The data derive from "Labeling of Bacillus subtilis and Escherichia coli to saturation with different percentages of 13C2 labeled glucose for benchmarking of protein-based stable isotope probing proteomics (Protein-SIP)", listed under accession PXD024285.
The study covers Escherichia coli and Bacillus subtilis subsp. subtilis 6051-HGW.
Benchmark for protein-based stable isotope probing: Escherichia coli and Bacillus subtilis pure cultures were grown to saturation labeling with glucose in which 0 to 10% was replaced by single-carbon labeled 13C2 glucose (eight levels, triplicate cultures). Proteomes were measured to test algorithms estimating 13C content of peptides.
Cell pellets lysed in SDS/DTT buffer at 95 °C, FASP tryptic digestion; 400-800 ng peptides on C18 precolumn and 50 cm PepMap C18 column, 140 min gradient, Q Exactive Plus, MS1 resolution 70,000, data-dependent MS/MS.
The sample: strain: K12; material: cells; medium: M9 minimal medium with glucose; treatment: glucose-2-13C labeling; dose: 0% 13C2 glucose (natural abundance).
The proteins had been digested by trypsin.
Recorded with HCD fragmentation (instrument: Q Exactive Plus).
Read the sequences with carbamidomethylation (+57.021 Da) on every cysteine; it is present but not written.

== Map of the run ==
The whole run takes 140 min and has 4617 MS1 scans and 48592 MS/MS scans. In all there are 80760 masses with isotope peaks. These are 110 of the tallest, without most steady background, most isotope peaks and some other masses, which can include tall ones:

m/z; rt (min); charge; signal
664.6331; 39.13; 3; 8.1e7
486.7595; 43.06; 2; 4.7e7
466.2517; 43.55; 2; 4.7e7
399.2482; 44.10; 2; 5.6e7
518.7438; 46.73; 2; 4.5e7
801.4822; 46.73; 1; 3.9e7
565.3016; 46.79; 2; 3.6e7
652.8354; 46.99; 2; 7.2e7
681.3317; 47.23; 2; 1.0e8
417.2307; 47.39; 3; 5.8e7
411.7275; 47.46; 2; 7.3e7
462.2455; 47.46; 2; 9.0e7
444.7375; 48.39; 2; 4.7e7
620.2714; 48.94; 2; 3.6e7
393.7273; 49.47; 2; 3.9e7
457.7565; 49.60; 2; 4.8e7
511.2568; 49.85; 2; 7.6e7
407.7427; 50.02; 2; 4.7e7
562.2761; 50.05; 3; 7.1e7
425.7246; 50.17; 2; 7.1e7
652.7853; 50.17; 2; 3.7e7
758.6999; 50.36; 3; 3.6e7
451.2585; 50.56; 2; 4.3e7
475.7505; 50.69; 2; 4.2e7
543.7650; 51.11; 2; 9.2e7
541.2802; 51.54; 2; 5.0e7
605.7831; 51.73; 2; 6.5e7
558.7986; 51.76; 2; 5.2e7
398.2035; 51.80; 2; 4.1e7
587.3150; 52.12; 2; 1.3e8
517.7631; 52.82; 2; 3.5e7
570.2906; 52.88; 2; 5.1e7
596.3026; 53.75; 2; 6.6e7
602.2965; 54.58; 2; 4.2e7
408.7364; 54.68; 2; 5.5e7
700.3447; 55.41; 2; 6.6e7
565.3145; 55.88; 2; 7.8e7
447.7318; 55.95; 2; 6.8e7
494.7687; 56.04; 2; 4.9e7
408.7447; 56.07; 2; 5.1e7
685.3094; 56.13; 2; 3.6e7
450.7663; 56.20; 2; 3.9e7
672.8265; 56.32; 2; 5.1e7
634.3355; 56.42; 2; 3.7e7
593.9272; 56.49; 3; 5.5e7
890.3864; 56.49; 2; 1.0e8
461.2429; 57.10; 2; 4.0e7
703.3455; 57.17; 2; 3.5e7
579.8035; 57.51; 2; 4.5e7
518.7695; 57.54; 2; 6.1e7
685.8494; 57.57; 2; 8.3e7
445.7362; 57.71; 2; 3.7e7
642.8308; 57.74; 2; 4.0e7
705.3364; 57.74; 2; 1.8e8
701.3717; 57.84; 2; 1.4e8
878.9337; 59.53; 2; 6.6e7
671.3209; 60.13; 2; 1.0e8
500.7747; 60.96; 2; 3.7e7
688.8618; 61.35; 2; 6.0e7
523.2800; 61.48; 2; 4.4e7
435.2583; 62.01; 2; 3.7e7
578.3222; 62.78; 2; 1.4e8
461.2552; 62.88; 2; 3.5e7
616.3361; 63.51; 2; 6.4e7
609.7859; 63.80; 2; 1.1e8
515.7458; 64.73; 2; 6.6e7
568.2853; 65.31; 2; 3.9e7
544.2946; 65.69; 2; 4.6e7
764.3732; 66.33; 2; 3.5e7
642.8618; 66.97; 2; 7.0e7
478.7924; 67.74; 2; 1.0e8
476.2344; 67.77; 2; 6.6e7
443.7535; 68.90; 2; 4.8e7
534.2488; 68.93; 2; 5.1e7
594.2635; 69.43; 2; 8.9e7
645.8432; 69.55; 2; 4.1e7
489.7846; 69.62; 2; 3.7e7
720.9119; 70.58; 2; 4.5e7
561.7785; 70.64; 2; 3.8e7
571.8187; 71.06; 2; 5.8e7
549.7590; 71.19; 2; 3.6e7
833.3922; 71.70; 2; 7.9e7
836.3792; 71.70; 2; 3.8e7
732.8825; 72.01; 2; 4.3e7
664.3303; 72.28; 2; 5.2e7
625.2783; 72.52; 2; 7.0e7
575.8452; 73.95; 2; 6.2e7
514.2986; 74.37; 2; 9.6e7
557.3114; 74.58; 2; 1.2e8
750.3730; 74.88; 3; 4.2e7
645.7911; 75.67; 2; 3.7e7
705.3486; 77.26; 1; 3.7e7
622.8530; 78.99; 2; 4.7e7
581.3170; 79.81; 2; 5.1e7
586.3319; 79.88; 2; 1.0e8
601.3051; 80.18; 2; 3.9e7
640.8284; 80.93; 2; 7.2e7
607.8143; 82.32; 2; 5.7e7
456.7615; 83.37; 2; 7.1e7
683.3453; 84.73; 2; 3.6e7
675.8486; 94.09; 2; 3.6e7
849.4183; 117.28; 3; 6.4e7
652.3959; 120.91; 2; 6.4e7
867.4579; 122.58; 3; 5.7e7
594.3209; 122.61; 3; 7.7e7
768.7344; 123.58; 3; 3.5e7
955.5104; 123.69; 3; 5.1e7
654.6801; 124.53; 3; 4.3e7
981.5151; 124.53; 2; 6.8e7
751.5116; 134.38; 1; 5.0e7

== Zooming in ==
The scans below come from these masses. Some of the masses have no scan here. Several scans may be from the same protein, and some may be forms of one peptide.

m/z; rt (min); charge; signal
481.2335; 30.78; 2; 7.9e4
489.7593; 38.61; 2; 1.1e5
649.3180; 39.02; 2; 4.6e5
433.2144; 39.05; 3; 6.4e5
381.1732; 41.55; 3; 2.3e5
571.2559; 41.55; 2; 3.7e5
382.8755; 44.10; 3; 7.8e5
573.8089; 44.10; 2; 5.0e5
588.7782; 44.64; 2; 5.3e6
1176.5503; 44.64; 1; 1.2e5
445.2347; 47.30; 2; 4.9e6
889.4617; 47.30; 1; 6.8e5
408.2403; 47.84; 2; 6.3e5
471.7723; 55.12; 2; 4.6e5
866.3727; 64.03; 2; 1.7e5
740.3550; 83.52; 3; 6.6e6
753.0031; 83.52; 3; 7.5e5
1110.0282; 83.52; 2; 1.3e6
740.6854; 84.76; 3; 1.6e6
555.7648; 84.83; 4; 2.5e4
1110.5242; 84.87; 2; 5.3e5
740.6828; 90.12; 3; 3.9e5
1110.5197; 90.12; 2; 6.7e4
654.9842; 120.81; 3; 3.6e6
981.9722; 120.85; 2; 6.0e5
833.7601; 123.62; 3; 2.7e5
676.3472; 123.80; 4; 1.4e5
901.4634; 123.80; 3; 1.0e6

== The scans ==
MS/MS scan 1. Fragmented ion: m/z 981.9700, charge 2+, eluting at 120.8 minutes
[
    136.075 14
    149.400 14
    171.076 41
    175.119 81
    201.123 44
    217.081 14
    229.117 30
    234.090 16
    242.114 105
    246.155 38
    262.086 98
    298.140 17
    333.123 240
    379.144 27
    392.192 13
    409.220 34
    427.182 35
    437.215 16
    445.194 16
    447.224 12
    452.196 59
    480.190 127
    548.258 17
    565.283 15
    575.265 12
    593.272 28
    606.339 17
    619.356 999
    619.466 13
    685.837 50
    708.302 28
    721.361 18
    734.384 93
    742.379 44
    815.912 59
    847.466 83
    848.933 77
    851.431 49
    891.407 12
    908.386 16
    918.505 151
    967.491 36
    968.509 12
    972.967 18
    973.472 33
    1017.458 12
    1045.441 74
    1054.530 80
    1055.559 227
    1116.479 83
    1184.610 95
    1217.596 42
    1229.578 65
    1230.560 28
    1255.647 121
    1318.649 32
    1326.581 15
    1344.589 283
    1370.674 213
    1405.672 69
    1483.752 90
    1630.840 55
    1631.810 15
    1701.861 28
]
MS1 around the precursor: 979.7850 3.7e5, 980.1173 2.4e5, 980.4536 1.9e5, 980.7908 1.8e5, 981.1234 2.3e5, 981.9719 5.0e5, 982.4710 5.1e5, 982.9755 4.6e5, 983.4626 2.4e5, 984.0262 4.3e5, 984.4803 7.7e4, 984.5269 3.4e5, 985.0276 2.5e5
Fragment assignments: 136.075 is imm Y, 175.119 is y1, 201.123 is int(ID-CO), 229.117 is int(ID), 234.090 is a2, 246.155 is y2, 262.086 is b2, 333.123 is b3, 379.144 is int(CAF), 392.192 is y3-NH3, 409.220 is y3, 437.215 is int(HALD), 447.224 is int(AFID), 452.196 is a4, 480.190 is b4, 565.283 is a5, 575.265 is b5-H2O, 593.272 is b5, 619.356 is y5, 685.837 is y12²⁺, 708.302 is b6, 734.384 is y6, 742.379 is y13²⁺, 815.912 is y14²⁺, 847.466 is y7, 851.431 is y15²⁺, 908.386 is b8, 918.505 is y8, 972.967 is precursor-H2O²⁺, 973.472 is precursor-NH3²⁺, 1045.441 is b9, 1055.559 is y9, 1116.479 is b10, 1184.610 is y10, 1229.578 is b11, 1255.647 is y11, 1326.581 is b12-H2O, 1344.589 is b12, 1370.674 is y12, 1483.752 is y13, 1630.840 is y14, 1701.861 is y15
Best hit: TCAFIDAEHALDPIYAR, near certain

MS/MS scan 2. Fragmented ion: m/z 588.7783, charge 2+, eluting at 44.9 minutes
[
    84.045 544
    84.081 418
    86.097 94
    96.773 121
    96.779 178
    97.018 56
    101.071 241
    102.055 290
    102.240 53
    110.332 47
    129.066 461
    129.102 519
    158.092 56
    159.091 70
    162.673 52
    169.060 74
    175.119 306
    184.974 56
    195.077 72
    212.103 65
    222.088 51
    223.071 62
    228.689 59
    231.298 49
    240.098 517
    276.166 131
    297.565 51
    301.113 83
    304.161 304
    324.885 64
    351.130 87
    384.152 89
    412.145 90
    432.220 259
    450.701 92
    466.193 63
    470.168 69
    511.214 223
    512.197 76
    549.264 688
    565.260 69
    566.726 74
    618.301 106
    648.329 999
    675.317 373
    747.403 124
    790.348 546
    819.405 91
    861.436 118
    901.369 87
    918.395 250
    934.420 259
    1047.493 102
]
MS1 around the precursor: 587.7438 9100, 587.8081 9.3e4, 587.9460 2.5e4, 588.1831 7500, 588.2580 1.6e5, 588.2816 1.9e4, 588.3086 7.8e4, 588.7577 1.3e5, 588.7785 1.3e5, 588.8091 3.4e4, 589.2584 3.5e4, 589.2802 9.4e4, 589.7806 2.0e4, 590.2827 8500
Fragment assignments: 84.045 is imm E-H2O, 102.055 is a1, 158.092 is y1-NH3, 169.060 is b2-H2O, 175.119 is y1, 276.166 is y2, 301.113 is int(GEN), 412.145 is b4-H2O, 511.214 is b5-H2O, 512.197 is b5-NH3, 549.264 is y5, 648.329 is y6, 747.403 is y7, 861.436 is y8, 1047.493 is y10
Best hit: EGENVVGSETR, near certain

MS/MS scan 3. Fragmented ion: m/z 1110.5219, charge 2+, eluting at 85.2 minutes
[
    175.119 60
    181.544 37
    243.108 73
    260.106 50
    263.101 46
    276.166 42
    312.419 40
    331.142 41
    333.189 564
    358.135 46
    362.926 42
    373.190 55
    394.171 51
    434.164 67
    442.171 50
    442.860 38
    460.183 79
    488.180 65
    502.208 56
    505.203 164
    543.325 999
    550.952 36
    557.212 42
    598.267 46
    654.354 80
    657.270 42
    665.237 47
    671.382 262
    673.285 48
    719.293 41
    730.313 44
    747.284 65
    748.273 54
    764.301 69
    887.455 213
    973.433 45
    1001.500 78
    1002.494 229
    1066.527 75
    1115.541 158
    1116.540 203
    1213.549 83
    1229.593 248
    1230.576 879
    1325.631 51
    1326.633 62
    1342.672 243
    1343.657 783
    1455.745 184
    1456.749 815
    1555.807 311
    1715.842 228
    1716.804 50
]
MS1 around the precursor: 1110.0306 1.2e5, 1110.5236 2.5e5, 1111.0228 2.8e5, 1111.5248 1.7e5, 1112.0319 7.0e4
Fragment assignments: 175.119 is y1, 243.108 is int(GNA), 260.106 is int(CV), 263.101 is b2, 276.166 is y2, 331.142 is int(ACV), 333.189 is y3, 358.135 is int(DGNA), 373.190 is int(CVL), 434.164 is b4, 488.180 is b5-NH3, 505.203 is b5, 543.325 is y5, 654.354 is y6-NH3, 665.237 is b6, 671.382 is y6, 747.284 is b7-NH3, 764.301 is b7, 887.455 is y8, 973.433 is b9-NH3, 1002.494 is y9, 1116.540 is y10, 1213.549 is y11-NH3, 1230.576 is y11, 1325.631 is y12-H2O, 1326.633 is y12-NH3, 1343.657 is y12, 1456.749 is y13, 1555.807 is y14, 1715.842 is y15
Best hit: FDGNACVLLNNN[+0.9840]SEQPIGTR, toss-up; or FDGNACVLLN[+0.9840]NNSEQPIGTR, toss-up; or FDGNACVLLNN[+0.9840]NSEQPIGTR, long shot
The doubt is over which residue is modified.

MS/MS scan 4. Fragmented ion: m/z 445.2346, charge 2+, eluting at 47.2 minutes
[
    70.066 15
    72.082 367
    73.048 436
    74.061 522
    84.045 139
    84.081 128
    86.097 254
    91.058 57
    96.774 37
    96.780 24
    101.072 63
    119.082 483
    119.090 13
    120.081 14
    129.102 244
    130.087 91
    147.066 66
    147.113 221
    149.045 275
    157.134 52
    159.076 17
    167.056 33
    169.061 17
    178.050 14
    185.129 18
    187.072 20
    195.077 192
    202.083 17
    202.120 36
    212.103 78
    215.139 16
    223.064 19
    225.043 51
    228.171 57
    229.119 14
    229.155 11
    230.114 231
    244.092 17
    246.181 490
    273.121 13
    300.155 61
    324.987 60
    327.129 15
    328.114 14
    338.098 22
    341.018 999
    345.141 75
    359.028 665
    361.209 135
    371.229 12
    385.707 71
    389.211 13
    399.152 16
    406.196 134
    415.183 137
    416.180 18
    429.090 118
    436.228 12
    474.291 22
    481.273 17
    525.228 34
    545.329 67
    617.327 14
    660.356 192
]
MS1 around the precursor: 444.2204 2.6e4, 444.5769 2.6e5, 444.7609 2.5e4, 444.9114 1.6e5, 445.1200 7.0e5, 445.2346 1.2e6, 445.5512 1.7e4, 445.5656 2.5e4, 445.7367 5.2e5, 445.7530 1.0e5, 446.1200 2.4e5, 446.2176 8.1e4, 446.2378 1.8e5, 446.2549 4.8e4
Fragment assignments: 72.082 is imm V, 74.061 is a1, 84.045 is imm Q-NH3, 84.081 is imm K-NH3, 86.097 is imm L/I, 101.072 is imm Q, 129.102 is y1-H2O, 130.087 is y1-NH3, 147.113 is y1, 202.120 is a2, 212.103 is b2-H2O, 228.171 is y2-H2O, 229.155 is y2-NH3, 230.114 is b2, 246.181 is y2, 300.155 is int(DAI), 327.129 is b3-H2O, 328.114 is b3-NH3, 345.141 is b3, 361.209 is y3, 385.707 is y7-H2O²⁺, 399.152 is b4-NH3, 415.183 is int(DAID), 416.180 is b4, 436.228 is precursor-H2O²⁺, 474.291 is y4, 545.329 is y5, 660.356 is y6
Best hit: TQDAIDVK, near certain

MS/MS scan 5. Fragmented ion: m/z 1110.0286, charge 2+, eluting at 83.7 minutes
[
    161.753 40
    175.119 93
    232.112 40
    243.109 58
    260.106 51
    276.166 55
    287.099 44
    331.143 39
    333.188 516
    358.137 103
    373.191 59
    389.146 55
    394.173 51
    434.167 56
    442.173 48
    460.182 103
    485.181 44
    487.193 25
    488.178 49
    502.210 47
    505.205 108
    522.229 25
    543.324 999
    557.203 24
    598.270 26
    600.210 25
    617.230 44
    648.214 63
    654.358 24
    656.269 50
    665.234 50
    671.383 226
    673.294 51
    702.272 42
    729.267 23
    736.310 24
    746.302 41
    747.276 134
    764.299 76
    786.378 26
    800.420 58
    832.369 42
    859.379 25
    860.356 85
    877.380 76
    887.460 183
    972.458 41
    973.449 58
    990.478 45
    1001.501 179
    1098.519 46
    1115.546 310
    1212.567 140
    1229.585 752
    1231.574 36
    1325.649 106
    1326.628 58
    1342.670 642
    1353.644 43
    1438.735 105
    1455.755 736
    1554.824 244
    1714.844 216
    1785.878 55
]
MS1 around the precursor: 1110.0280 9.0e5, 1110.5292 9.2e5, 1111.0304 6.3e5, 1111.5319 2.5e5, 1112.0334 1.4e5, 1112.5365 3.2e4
Fragment assignments: 175.119 is y1, 232.112 is int(CV-CO), 243.109 is int(GNA), 260.106 is int(CV), 276.166 is y2, 287.099 is int(DGN), 331.143 is int(ACV), 333.188 is y3, 358.137 is int(DGNA), 373.191 is int(CVL), 434.167 is b4, 487.193 is b5-H2O, 488.178 is b5-NH3, 505.205 is b5, 543.324 is y5, 648.214 is b6-NH3, 654.358 is y6-NH3, 665.234 is b6, 671.383 is y6, 736.310 is a7, 747.276 is b7-NH3, 764.299 is b7, 800.420 is y7, 859.379 is b8-H2O, 860.356 is b8-NH3, 877.380 is b8, 887.460 is y8, 972.458 is b9-H2O, 973.449 is b9-NH3, 990.478 is b9, 1001.501 is y9, 1098.519 is y10-NH3, 1115.546 is y10, 1212.567 is y11-NH3, 1229.585 is y11, 1325.649 is y12-NH3, 1342.670 is y12, 1438.735 is y13-NH3, 1455.755 is y13, 1554.824 is y14, 1714.844 is y15, 1785.878 is y16
Best hit: FDGNACVLLNNNSEQPIGTR, near certain

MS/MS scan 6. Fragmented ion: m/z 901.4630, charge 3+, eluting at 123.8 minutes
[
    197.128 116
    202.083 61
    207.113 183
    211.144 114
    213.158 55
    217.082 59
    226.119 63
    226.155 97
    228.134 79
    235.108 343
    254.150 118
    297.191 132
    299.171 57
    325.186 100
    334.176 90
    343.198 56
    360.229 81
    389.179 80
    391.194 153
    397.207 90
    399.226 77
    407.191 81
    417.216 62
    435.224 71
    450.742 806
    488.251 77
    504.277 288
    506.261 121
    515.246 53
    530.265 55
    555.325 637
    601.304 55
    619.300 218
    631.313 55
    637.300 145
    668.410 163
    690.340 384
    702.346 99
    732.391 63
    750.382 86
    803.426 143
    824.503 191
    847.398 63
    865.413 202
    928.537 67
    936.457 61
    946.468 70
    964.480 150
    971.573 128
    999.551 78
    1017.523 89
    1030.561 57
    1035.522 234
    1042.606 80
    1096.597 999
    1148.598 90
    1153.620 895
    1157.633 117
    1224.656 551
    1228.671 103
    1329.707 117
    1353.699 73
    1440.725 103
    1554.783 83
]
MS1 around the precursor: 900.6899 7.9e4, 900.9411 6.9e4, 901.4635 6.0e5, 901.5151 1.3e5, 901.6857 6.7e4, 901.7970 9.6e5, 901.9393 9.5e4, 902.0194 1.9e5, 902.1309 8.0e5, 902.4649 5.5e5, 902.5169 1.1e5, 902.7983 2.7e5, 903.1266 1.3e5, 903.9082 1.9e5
Fragment assignments: 197.128 is int(PV), 202.083 is int(NS), 207.113 is a2, 211.144 is int(PL), 217.082 is int(SE), 226.119 is int(AGP), 228.134 is int(LN), 235.108 is b2, 254.150 is int(GPV), 299.171 is int(ALN), 325.186 is int(AGPV), 334.176 is b3, 343.198 is int(AVTA), 391.194 is y3, 397.207 is int(PLAD), 399.226 is int(LDVA), 417.216 is b4-H2O, 435.224 is b4, 450.742 is y8²⁺, 488.251 is b5-H2O, 504.277 is y4, 506.261 is b5, 619.300 is y5, 637.300 is b6, 690.340 is y6, 750.382 is b7, 803.426 is y7, 847.398 is b8-H2O, 865.413 is b8, 946.468 is b9-H2O, 964.480 is b9, 999.551 is y9, 1035.522 is b10, 1096.597 is y10, 1148.598 is b11, 1153.620 is y11, 1224.656 is y12, 1353.699 is y13, 1440.725 is y14, 1554.783 is y15
Best hit: YAVTAMLDVALNSEAGPVPLADISER, near certain

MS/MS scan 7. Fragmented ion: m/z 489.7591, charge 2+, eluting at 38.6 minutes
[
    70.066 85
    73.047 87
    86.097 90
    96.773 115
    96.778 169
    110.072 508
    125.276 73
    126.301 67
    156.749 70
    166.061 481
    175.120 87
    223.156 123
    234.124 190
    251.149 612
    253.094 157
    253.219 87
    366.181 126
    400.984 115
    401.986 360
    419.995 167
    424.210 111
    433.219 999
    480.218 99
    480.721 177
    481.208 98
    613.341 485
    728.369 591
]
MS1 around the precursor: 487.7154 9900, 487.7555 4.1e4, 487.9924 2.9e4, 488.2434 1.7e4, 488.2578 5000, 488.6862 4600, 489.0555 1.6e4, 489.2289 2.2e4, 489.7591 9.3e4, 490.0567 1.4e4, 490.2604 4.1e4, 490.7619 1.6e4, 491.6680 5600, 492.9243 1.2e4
Fragment assignments: 70.066 is imm P, 86.097 is imm L/I, 110.072 is imm H, 175.120 is y1, 223.156 is a2, 251.149 is b2, 253.094 is int(HD), 366.181 is b3, 424.210 is y8-H2O²⁺, 433.219 is y8²⁺, 613.341 is y6, 728.369 is y7
Best hit: IHDGPAVNR, near certain

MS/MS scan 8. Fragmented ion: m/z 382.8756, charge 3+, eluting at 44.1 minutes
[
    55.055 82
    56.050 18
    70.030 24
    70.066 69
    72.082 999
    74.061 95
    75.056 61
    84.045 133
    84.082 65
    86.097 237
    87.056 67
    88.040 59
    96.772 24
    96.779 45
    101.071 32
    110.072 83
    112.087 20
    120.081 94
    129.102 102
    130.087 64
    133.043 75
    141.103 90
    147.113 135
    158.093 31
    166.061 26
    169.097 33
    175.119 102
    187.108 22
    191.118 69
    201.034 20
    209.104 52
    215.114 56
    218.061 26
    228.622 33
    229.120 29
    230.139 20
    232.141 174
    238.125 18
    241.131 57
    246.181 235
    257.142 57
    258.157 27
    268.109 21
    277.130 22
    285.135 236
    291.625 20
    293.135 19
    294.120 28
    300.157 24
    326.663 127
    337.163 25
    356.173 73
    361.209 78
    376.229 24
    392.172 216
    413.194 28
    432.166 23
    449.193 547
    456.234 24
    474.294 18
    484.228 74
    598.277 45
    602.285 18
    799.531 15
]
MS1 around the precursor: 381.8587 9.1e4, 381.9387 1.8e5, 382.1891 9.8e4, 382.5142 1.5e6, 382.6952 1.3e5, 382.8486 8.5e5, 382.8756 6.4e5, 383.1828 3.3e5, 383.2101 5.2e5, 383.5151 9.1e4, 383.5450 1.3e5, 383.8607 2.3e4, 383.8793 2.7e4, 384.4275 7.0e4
Against scan 4, this peptide measures about 257.15 Da heavier. Recurring here: scan 4's y1, y2, y3 and y4. Shifted by that mass: scan 4's b3 to 602.285 (b5 here).
Fragment assignments: 72.082 is imm V, 74.061 is y1²⁺, 84.045 is imm Q-NH3, 84.082 is imm K-NH3, 86.097 is imm L/I, 88.040 is imm D, 101.071 is imm Q, 112.087 is imm R-NH3, 129.102 is y1-H2O, 130.087 is y1-NH3, 147.113 is y1, 241.131 is b2-NH3, 246.181 is y2, 258.157 is b2, 293.135 is b5-NH3²⁺, 300.157 is int(DAI), 337.163 is b6²⁺, 361.209 is y3, 474.294 is y4, 602.285 is b5
Best hit: TRTQDAIDVK, near certain
Likely interfering peptide: FHAGANVGCGR (3+, m/z 382.51): 175.119 is y1, 232.141 is y2, 285.135 is b2, 356.173 is b3, 392.172 is y3, 413.194 is b4, 449.193 is y4, 484.228 is b5, 598.277 is b6

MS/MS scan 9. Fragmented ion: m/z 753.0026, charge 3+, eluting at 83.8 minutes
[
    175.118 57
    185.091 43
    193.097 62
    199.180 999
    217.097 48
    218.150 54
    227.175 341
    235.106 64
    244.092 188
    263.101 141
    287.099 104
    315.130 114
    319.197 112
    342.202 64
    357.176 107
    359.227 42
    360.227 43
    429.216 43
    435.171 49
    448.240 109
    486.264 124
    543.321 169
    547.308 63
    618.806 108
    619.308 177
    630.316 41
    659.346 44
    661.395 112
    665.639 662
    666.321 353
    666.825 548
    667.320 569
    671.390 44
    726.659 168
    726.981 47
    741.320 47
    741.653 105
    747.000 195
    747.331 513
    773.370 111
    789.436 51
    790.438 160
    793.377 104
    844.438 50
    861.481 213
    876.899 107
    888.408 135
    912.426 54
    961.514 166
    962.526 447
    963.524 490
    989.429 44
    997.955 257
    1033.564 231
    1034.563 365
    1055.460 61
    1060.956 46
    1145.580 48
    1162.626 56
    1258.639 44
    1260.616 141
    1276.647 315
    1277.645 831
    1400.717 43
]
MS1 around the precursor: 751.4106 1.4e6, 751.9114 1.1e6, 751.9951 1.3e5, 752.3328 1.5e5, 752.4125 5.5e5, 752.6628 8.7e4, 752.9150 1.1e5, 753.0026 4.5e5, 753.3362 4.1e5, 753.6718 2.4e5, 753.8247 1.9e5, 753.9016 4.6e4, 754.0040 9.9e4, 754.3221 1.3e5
Fragment assignments: 175.118 is y1, 235.106 is a2, 263.101 is b2, 543.321 is y5, 665.639 is y18³⁺, 671.390 is y6, 747.000 is precursor-H2O³⁺, 747.331 is precursor-NH3³⁺, 876.899 is y15²⁺, 912.426 is y16²⁺, 989.429 is y18-NH3²⁺, 997.955 is y18²⁺, 1055.460 is y19²⁺
Best hit: FDGNACVLLNNNSEQPIGTR plus a calcium ion in place of two protons (+37.947 Da), site not determined, toss-up

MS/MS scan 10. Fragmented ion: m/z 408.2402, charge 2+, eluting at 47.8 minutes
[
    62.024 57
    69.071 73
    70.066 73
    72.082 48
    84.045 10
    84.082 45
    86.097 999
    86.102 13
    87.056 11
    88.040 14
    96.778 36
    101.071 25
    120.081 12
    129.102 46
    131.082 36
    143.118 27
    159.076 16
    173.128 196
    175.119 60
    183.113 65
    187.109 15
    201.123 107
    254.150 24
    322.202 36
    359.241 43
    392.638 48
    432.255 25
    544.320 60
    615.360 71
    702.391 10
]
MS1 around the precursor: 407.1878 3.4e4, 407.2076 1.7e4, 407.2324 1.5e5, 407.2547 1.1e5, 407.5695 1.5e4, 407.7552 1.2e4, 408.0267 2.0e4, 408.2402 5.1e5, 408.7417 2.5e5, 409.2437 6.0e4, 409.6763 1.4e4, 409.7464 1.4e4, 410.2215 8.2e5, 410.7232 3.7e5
Fragment assignments: 84.045 is imm Q-NH3, 86.097 is imm L/I, 101.071 is imm Q, 131.082 is int(SA-CO), 159.076 is int(SA), 173.128 is a2, 175.119 is y1, 183.113 is b2-H2O, 201.123 is b2, 254.150 is b3-H2O, 359.241 is y3, 544.320 is y5, 615.360 is y6, 702.391 is y7
Best hit: ISAGQAIR, near certain

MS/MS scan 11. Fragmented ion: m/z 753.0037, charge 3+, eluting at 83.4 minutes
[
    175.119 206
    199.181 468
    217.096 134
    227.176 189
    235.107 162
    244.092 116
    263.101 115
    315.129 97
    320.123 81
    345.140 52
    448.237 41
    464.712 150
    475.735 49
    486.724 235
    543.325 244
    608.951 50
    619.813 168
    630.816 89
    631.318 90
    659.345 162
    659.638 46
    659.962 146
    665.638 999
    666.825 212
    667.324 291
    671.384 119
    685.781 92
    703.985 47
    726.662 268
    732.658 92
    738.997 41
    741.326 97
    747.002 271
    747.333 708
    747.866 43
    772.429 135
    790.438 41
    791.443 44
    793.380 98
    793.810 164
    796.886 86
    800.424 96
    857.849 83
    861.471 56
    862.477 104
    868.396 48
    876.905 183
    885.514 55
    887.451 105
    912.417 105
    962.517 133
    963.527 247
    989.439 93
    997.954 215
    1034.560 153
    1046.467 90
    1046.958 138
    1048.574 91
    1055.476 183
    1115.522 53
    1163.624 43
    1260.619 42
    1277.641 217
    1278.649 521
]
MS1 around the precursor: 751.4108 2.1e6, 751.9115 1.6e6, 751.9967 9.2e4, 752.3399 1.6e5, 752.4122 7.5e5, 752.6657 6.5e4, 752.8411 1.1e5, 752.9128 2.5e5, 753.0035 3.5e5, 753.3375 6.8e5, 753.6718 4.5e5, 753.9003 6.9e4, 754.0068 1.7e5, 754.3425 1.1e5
Fragment assignments: no ion series assigned
Best hit: no confident match

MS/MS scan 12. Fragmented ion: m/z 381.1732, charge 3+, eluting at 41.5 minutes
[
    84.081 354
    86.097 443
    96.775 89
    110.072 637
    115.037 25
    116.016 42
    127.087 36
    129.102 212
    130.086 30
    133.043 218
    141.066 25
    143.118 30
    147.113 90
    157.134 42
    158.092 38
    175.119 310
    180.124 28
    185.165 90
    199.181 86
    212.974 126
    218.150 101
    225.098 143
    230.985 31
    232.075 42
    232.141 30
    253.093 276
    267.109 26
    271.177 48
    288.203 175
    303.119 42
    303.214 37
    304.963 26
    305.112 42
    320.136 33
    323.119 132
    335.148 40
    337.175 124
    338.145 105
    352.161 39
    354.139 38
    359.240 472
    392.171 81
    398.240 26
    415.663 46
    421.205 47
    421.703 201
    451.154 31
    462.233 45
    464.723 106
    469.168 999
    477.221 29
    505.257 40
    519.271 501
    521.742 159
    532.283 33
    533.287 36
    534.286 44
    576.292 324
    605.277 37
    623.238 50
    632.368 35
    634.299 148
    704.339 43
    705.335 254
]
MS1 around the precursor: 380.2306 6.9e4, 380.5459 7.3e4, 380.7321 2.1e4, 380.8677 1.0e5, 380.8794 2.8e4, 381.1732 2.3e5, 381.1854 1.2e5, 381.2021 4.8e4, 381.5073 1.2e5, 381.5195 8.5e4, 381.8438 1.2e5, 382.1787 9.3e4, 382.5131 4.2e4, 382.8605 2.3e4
Fragment assignments: 86.097 is imm L/I, 110.072 is imm H, 133.043 is imm C(cam), 158.092 is y1-NH3, 175.119 is y1, 180.124 is y3²⁺, 225.098 is a2, 232.075 is int(CA), 253.093 is b2, 271.177 is y2-NH3, 288.203 is y2, 303.119 is b6-H2O²⁺, 337.175 is y6²⁺, 354.139 is b3, 359.240 is y3, 451.154 is b4-H2O, 469.168 is b4, 519.271 is y4, 576.292 is y5, 623.238 is b6
Best hit: HDTDPGCAIR, near certain
Likely interfering peptide: VAEHAEICGR (3+, m/z 381.19): 232.141 is y2, 392.171 is y3, 505.257 is y4, 634.299 is y5, 705.335 is y6

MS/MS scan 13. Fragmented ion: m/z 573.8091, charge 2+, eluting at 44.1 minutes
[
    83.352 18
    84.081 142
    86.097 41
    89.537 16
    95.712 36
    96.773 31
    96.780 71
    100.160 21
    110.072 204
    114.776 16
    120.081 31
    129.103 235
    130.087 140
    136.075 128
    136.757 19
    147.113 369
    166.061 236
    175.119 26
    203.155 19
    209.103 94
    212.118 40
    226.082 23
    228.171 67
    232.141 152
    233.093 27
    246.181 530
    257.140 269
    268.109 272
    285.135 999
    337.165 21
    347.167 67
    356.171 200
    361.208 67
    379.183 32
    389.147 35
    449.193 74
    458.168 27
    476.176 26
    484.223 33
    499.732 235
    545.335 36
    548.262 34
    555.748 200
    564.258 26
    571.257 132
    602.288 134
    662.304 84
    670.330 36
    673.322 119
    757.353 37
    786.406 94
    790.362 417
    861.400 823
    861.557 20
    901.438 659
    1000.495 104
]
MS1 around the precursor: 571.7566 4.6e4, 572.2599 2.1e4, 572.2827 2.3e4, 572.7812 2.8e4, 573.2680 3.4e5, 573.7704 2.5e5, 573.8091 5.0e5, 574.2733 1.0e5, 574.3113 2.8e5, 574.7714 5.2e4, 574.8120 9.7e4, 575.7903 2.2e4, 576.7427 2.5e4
Same neutral mass as scan 8, at another charge and at about the same time. The peaks in common include that scan's b5, b6²⁺, y1, y2 and y3.
Fragment assignments: 84.081 is imm K-NH3, 86.097 is imm L/I, 129.103 is y1-H2O, 130.087 is y1-NH3, 147.113 is y1, 228.171 is y2-H2O, 246.181 is y2, 337.165 is b6²⁺, 361.208 is y3, 545.335 is y5, 602.288 is b5, 673.322 is b6, 786.406 is b7, 901.438 is b8, 1000.495 is b9
Best hit: TRTQDAIDVK, near certain
Likely interfering peptide: FHAGANVGCGR (2+, m/z 573.27): 175.119 is y1, 232.141 is y2, 285.135 is b2, 356.171 is b3, 449.193 is y4, 548.262 is y5, 662.304 is y6, 790.362 is y8, 861.400 is y9

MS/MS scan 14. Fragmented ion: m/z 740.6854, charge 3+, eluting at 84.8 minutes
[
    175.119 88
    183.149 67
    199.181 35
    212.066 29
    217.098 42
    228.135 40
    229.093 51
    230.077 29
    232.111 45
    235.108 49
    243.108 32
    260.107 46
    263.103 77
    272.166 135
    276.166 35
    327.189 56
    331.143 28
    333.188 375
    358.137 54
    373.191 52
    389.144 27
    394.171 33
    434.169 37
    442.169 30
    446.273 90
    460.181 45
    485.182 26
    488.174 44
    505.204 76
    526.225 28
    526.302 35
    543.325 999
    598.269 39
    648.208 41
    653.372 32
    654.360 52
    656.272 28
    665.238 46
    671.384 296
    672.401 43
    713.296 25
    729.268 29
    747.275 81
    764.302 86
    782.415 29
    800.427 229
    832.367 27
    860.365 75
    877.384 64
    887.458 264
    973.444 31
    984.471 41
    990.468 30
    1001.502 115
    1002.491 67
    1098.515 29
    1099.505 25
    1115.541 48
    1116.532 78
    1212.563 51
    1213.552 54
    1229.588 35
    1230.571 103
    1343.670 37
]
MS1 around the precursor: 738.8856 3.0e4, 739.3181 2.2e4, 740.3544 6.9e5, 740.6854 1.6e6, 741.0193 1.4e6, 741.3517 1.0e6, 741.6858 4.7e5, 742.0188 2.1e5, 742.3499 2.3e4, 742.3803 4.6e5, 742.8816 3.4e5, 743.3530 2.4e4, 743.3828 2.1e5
Relative to scan 5, the neutral mass is about 0.99 Da heavier. Recurring here: that scan's y1, y2, y3, y5, y6, y7, y8 and y9. Moved by the same mass: that scan's y10 to 1116.532, y11 to 1230.571.
Fragment assignments: 175.119 is y1, 228.135 is int(LN), 230.077 is int(NN[+0.9840]), 232.111 is int(CV-CO), 235.108 is a2, 243.108 is int(GNA), 260.107 is int(CV), 263.103 is b2, 272.166 is y5²⁺, 276.166 is y2, 327.189 is y6-H2O²⁺, 331.143 is int(ACV), 333.188 is y3, 358.137 is int(DGNA), 373.191 is int(CVL), 434.169 is b4, 446.273 is y4, 488.174 is b5-NH3, 505.204 is b5, 526.302 is y5-NH3, 543.325 is y5, 648.208 is b6-NH3, 653.372 is y6-H2O, 654.360 is y6-NH3, 665.238 is b6, 671.384 is y6, 747.275 is b7-NH3, 764.302 is b7, 782.415 is y7-H2O, 800.427 is y7, 860.365 is b8-NH3, 877.384 is b8, 887.458 is y8, 973.444 is b9-NH3, 984.471 is y9-NH3, 990.468 is b9, 1001.502 is y9, 1098.515 is y10-H2O, 1099.505 is y10-NH3, 1116.532 is y10, 1212.563 is y11-H2O, 1213.552 is y11-NH3, 1230.571 is y11
Best hit: FDGNACVLLNN[+0.9840]NSEQPIGTR, toss-up; or FDGNACVLLN[+0.9840]NNSEQPIGTR, long shot; or FDGNACVLLNNN[+0.9840]SEQPIGTR, long shot
The doubt is over which residue is modified.

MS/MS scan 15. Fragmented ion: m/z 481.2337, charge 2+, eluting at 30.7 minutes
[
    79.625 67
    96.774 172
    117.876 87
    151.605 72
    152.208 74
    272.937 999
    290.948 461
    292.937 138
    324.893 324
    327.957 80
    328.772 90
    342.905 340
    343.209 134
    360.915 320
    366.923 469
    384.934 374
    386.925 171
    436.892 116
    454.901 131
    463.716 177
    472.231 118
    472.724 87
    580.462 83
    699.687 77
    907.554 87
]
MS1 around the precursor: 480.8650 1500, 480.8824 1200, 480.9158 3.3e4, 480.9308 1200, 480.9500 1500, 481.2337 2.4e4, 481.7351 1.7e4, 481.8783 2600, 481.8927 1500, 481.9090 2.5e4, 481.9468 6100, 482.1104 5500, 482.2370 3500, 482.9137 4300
Fragment assignments: 343.209 is y3, 472.231 is precursor-H2O²⁺, 472.724 is precursor-NH3²⁺
Best hit: QHTHDAPR, toss-up

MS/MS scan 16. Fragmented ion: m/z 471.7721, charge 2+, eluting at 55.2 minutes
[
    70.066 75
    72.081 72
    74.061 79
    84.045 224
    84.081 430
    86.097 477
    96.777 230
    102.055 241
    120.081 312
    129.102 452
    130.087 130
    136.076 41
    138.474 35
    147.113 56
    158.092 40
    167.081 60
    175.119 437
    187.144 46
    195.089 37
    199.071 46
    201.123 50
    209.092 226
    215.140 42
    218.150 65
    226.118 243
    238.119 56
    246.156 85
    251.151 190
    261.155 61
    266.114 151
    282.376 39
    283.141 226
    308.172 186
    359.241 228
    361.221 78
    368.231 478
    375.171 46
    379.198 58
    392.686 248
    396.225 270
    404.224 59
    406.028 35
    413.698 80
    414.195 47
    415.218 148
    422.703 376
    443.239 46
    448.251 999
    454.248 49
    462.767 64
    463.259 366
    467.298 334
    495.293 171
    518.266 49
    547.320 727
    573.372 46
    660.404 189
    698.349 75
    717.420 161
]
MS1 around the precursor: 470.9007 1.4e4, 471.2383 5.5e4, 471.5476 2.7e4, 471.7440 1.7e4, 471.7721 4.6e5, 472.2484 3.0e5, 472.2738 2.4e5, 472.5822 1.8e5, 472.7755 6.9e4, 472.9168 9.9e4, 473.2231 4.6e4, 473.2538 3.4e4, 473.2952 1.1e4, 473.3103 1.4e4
Fragment assignments: 72.081 is imm V, 84.081 is imm K-NH3, 86.097 is imm L/I, 158.092 is y1-NH3, 175.119 is y1, 209.092 is b2-NH3, 226.118 is b2, 266.114 is b3-NH3, 283.141 is b3, 361.221 is y3, 368.231 is a4, 379.198 is b4-NH3, 396.225 is b4, 448.251 is y4, 462.767 is precursor-H2O²⁺, 463.259 is precursor-NH3²⁺, 467.298 is a5, 495.293 is b5, 547.320 is y5, 660.404 is y6, 717.420 is y7
Best hit: KN[-17.0265]GLVSSVR, likely

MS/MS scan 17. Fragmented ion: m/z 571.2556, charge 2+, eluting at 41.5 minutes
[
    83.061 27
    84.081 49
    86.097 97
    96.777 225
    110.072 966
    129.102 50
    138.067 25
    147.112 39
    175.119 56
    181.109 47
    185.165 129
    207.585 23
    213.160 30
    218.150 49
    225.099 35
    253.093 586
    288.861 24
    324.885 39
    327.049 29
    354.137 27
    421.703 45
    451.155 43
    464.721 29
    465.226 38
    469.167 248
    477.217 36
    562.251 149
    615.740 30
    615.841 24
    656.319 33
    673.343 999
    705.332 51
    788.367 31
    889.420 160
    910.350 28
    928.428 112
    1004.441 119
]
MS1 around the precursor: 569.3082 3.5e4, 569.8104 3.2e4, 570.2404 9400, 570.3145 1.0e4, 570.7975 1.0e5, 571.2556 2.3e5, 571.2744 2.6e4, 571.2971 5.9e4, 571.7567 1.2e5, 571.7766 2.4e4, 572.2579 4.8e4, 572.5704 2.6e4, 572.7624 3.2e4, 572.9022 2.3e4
The same neutral mass as scan 12, at another charge and at about the same time. Shared peaks include scan 12's b2, b3, b4 and y1.
Fragment assignments: 86.097 is imm L/I, 110.072 is imm H, 175.119 is y1, 225.099 is a2, 253.093 is b2, 354.137 is b3, 451.155 is b4-H2O, 469.167 is b4, 562.251 is precursor-H2O²⁺, 656.319 is y6-NH3, 673.343 is y6, 788.367 is y7, 889.420 is y8, 1004.441 is y9
Best hit: HDTDPGCAIR, near certain

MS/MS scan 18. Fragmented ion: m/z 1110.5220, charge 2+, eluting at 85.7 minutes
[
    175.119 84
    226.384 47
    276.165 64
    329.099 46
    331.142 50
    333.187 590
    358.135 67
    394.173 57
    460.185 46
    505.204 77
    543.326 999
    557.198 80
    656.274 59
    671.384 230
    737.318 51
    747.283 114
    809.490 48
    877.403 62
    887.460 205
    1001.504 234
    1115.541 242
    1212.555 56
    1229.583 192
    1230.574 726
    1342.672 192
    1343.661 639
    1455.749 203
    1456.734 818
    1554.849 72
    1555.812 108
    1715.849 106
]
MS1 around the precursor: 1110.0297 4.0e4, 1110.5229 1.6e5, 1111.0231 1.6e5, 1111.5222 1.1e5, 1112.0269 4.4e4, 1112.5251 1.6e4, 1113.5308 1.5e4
Against scan 5, this peptide measures about 0.99 Da heavier. Shared peaks include that scan's y1, y2, y3, y5, y6, y8, y9 and y10. Moved by the same mass: scan 5's y11 to 1230.574, y12 to 1343.661, y13 to 1456.734, y14 to 1555.812, y15 to 1715.849.
Fragment assignments: 175.119 is y1, 276.165 is y2, 331.142 is int(ACV), 333.187 is y3, 358.135 is int(DGNA), 505.204 is b5, 543.326 is y5, 671.384 is y6, 747.283 is b7-NH3, 887.460 is y8, 1001.504 is y9, 1115.541 is y10, 1212.555 is y11-H2O, 1230.574 is y11, 1343.661 is y12, 1456.734 is y13, 1555.812 is y14, 1715.849 is y15
Best hit: FDGNACVLLN[+0.9840]NNSEQPIGTR, very likely

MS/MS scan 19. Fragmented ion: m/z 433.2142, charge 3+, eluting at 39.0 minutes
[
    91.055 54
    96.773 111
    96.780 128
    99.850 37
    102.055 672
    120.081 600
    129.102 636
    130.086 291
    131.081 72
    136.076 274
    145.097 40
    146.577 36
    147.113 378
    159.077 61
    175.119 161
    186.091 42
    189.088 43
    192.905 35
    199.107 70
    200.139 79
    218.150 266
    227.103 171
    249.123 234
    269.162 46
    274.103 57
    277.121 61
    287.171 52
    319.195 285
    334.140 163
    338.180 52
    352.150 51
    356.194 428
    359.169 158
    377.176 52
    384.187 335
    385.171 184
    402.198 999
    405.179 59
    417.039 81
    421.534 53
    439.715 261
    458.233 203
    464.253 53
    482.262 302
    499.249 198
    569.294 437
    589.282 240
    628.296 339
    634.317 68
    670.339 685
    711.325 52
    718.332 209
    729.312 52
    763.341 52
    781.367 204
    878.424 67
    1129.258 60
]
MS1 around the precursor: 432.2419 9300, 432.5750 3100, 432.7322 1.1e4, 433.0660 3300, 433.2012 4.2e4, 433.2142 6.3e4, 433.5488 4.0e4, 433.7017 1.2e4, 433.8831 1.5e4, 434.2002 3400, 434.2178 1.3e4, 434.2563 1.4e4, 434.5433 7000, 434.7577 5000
Fragment assignments: 102.055 is imm E, 129.102 is y1-H2O, 130.086 is y1-NH3, 131.081 is int(SA-CO), 136.076 is imm Y, 147.113 is y1, 159.077 is int(SA), 189.088 is int(TS), 199.107 is b2-NH3, 200.139 is y2-H2O, 218.150 is y2, 227.103 is int(PE), 269.162 is b3-H2O, 274.103 is int(SAD), 287.171 is b3, 319.195 is y3, 334.140 is int(TSY-H2O), 352.150 is int(TSY), 384.187 is b4-H2O, 385.171 is b4-NH3, 402.198 is b4, 439.715 is y8-H2O²⁺, 464.253 is y4-H2O, 482.262 is y4, 499.249 is b5, 569.294 is y5, 628.296 is b6, 670.339 is y6, 711.325 is b7-H2O, 781.367 is y7-H2O, 878.424 is y8-H2O
Best hit: KSADPETSYTAK, near certain

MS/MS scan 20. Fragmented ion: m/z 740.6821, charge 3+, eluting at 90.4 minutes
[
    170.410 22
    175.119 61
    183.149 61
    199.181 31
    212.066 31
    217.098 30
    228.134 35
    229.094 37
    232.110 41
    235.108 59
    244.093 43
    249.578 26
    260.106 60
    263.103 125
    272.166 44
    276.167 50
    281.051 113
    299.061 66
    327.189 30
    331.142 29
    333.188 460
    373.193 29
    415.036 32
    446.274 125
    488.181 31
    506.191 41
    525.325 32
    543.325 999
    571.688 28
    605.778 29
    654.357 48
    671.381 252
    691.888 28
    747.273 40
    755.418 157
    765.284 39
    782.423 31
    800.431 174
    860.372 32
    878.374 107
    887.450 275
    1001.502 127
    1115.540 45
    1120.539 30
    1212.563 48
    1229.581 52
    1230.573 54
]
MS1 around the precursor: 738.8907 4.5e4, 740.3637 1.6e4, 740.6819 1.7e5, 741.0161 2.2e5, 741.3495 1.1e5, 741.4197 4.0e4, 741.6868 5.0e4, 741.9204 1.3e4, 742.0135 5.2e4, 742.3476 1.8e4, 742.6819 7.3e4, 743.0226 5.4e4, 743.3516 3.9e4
The same neutral mass as scan 18, in a different charge state, but 5 min later. A modification may sit on another residue here, which would move the fragments between the two sites. The peaks in common include that scan's y1, y2, y3, y5, y6, y8, y9 and y10.
Fragment assignments: 175.119 is y1, 228.134 is int(LN), 229.094 is int(NN), 232.110 is int(CV-CO), 235.108 is a2, 244.093 is int(GN[+0.9840]A), 260.106 is int(CV), 263.103 is b2, 272.166 is y5²⁺, 276.167 is y2, 327.189 is y6-H2O²⁺, 331.142 is int(ACV), 333.188 is y3, 373.193 is int(CVL), 446.274 is y4, 488.181 is b5-H2O, 506.191 is b5, 525.325 is y5-H2O, 543.325 is y5, 654.357 is y6-NH3, 671.381 is y6, 747.273 is b7-H2O, 765.284 is b7, 782.423 is y7-H2O, 800.431 is y7, 860.372 is b8-H2O, 878.374 is b8, 887.450 is y8, 1001.502 is y9, 1115.540 is y10, 1212.563 is y11-NH3, 1229.581 is y11, 1230.573 is y11+i
Best hit: FDGN[+0.9840]ACVLLNNNSEQPIGTR, very likely

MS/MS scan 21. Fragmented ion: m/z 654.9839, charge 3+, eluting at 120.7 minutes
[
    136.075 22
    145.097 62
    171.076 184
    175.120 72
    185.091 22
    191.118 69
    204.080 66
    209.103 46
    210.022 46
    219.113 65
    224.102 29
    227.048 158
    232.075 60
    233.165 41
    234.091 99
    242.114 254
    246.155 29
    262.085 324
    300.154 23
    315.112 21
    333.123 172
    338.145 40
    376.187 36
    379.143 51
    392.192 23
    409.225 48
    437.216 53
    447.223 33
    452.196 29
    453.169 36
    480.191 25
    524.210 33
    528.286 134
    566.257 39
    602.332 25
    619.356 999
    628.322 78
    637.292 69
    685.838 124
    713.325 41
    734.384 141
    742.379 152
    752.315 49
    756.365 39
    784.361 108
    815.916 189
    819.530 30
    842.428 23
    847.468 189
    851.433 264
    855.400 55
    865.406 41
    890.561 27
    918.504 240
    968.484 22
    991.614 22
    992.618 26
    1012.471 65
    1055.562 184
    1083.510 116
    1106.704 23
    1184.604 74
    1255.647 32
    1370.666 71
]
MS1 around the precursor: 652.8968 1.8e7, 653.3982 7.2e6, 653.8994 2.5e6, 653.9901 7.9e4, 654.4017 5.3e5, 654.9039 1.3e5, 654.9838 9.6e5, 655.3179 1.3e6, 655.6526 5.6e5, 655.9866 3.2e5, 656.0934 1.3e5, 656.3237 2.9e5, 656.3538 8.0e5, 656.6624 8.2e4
Same neutral mass as scan 1, in a different charge state and at about the same time. Recurring here: that scan's y9, y10, y11, y12, y12²⁺, y13²⁺, y14²⁺ and y15²⁺.
Fragment assignments: 136.075 is imm Y, 175.120 is y1, 191.118 is int(AF-CO), 204.080 is int(CA-CO), 209.103 is int(HA), 219.113 is int(AF), 232.075 is int(CA), 234.091 is a2, 246.155 is y2, 262.085 is b2, 300.154 is int(IDA), 315.112 is b3-H2O, 333.123 is b3, 338.145 is int(AEH), 376.187 is int(FID), 379.143 is int(CAF), 392.192 is y3-NH3, 437.216 is int(HALD), 447.223 is int(AFID), 452.196 is a4, 480.191 is b4, 528.286 is y9²⁺, 602.332 is y5-NH3, 619.356 is y5, 628.322 is y11²⁺, 685.838 is y12²⁺, 734.384 is y6, 742.379 is y13²⁺, 815.916 is y14²⁺, 842.428 is y15-H2O²⁺, 847.468 is y7, 851.433 is y15²⁺, 918.504 is y8, 1055.562 is y9, 1184.604 is y10, 1255.647 is y11, 1370.666 is y12
Best hit: TCAFIDAEHALDPIYAR, near certain

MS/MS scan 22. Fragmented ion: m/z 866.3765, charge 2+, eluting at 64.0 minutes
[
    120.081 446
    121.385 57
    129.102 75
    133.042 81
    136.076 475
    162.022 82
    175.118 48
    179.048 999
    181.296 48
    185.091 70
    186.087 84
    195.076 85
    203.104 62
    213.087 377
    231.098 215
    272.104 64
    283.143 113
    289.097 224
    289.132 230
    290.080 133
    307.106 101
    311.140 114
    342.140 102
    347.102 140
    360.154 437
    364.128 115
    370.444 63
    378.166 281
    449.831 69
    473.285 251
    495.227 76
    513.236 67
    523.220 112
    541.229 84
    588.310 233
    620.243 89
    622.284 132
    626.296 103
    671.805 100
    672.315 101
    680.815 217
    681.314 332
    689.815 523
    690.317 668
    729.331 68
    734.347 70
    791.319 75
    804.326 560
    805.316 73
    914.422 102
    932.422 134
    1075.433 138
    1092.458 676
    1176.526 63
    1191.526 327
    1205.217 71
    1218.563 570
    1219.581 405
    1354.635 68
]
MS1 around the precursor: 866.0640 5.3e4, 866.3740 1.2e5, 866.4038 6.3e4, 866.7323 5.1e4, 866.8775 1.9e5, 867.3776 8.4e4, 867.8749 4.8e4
Fragment assignments: 120.081 is imm F, 133.042 is imm C(cam), 136.076 is imm Y, 179.048 is y1, 185.091 is int(PS), 186.087 is int(QG), 203.104 is a2, 213.087 is b2-H2O, 231.098 is b2, 283.143 is int(FY-CO), 289.097 is y2-H2O, 289.132 is int(CK), 290.080 is y2-NH3, 307.106 is y2, 311.140 is int(FY), 347.102 is y3-NH3, 360.154 is b3-H2O, 364.128 is y3, 378.166 is b3, 513.236 is b8²⁺, 523.220 is b4-H2O, 541.229 is b4, 620.243 is y6, 622.284 is b5-H2O, 804.326 is y8, 914.422 is y9-H2O, 932.422 is y9, 1075.433 is y10-NH3, 1092.458 is y10, 1191.526 is y11
Best hit: ETFYVCKPSQGAGQC, near certain

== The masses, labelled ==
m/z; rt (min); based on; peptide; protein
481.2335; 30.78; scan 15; QHTHDAPR (uncertain); iscR, if the peptide is right
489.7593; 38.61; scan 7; IHDGPAVNR; cheB
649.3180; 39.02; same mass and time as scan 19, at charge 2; KSADPETSYTAK; hisI
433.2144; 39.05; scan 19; KSADPETSYTAK; hisI
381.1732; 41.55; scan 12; HDTDPGCAIR; rsgA
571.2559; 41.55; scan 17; HDTDPGCAIR; rsgA
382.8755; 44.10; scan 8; TRTQDAIDVK; iscR
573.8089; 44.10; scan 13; TRTQDAIDVK; iscR
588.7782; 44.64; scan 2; EGENVVGSETR; recA
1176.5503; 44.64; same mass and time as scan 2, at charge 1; EGENVVGSETR; recA
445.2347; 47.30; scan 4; TQDAIDVK; iscR
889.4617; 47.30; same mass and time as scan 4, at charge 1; TQDAIDVK; iscR
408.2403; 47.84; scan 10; ISAGQAIR; cheB
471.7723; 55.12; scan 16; KN[-17.0265]GLVSSVR (uncertain); iscR, if the peptide is right
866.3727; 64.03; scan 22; ETFYVCKPSQGAGQC; galK
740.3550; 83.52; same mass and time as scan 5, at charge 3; FDGNACVLLNNNSEQPIGTR; rplN
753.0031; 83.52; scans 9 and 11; FDGNACVLLNNNSEQPIGTR plus a calcium ion in place of two protons (+37.947 Da), site not determined (only a guess); rplN, if the peptide is right
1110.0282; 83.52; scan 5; FDGNACVLLNNNSEQPIGTR; rplN
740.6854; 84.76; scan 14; FDGNACVLLNN[+0.9840]NSEQPIGTR (site uncertain); rplN
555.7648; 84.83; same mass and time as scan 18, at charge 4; FDGNACVLLN[+0.9840]NNSEQPIGTR; rplN
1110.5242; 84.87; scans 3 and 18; FDGNACVLLN[+0.9840]NNSEQPIGTR; rplN
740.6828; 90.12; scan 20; FDGN[+0.9840]ACVLLNNNSEQPIGTR; rplN
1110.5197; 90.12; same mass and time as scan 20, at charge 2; FDGN[+0.9840]ACVLLNNNSEQPIGTR; rplN
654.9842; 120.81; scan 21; TCAFIDAEHALDPIYAR; recA
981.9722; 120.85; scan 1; TCAFIDAEHALDPIYAR; recA
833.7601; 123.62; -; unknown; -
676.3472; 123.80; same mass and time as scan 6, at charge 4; YAVTAMLDVALNSEAGPVPLADISER; iscR
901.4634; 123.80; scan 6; YAVTAMLDVALNSEAGPVPLADISER; iscR

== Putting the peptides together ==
- Scans 1, 2 and 21: 2 peptides of Protein RecA (recA, P0A7G8). These scans cover residues 90-106 and 234-244 of its 353 residues.
- Scans 4, 6, 8 and 13: 3 peptides of HTH-type transcriptional regulator IscR (iscR, P0AGL0). These scans cover residues 9-34 and 150-159 of its 162 residues. Scans 15 and 16 may belong here too.
- Scans 7 and 10: 2 peptides of Protein-glutamate methylesterase/protein-glutamine glutaminase (cheB, Q8XCF9). These scans cover residues 247-255 and 341-348 of its 349 residues.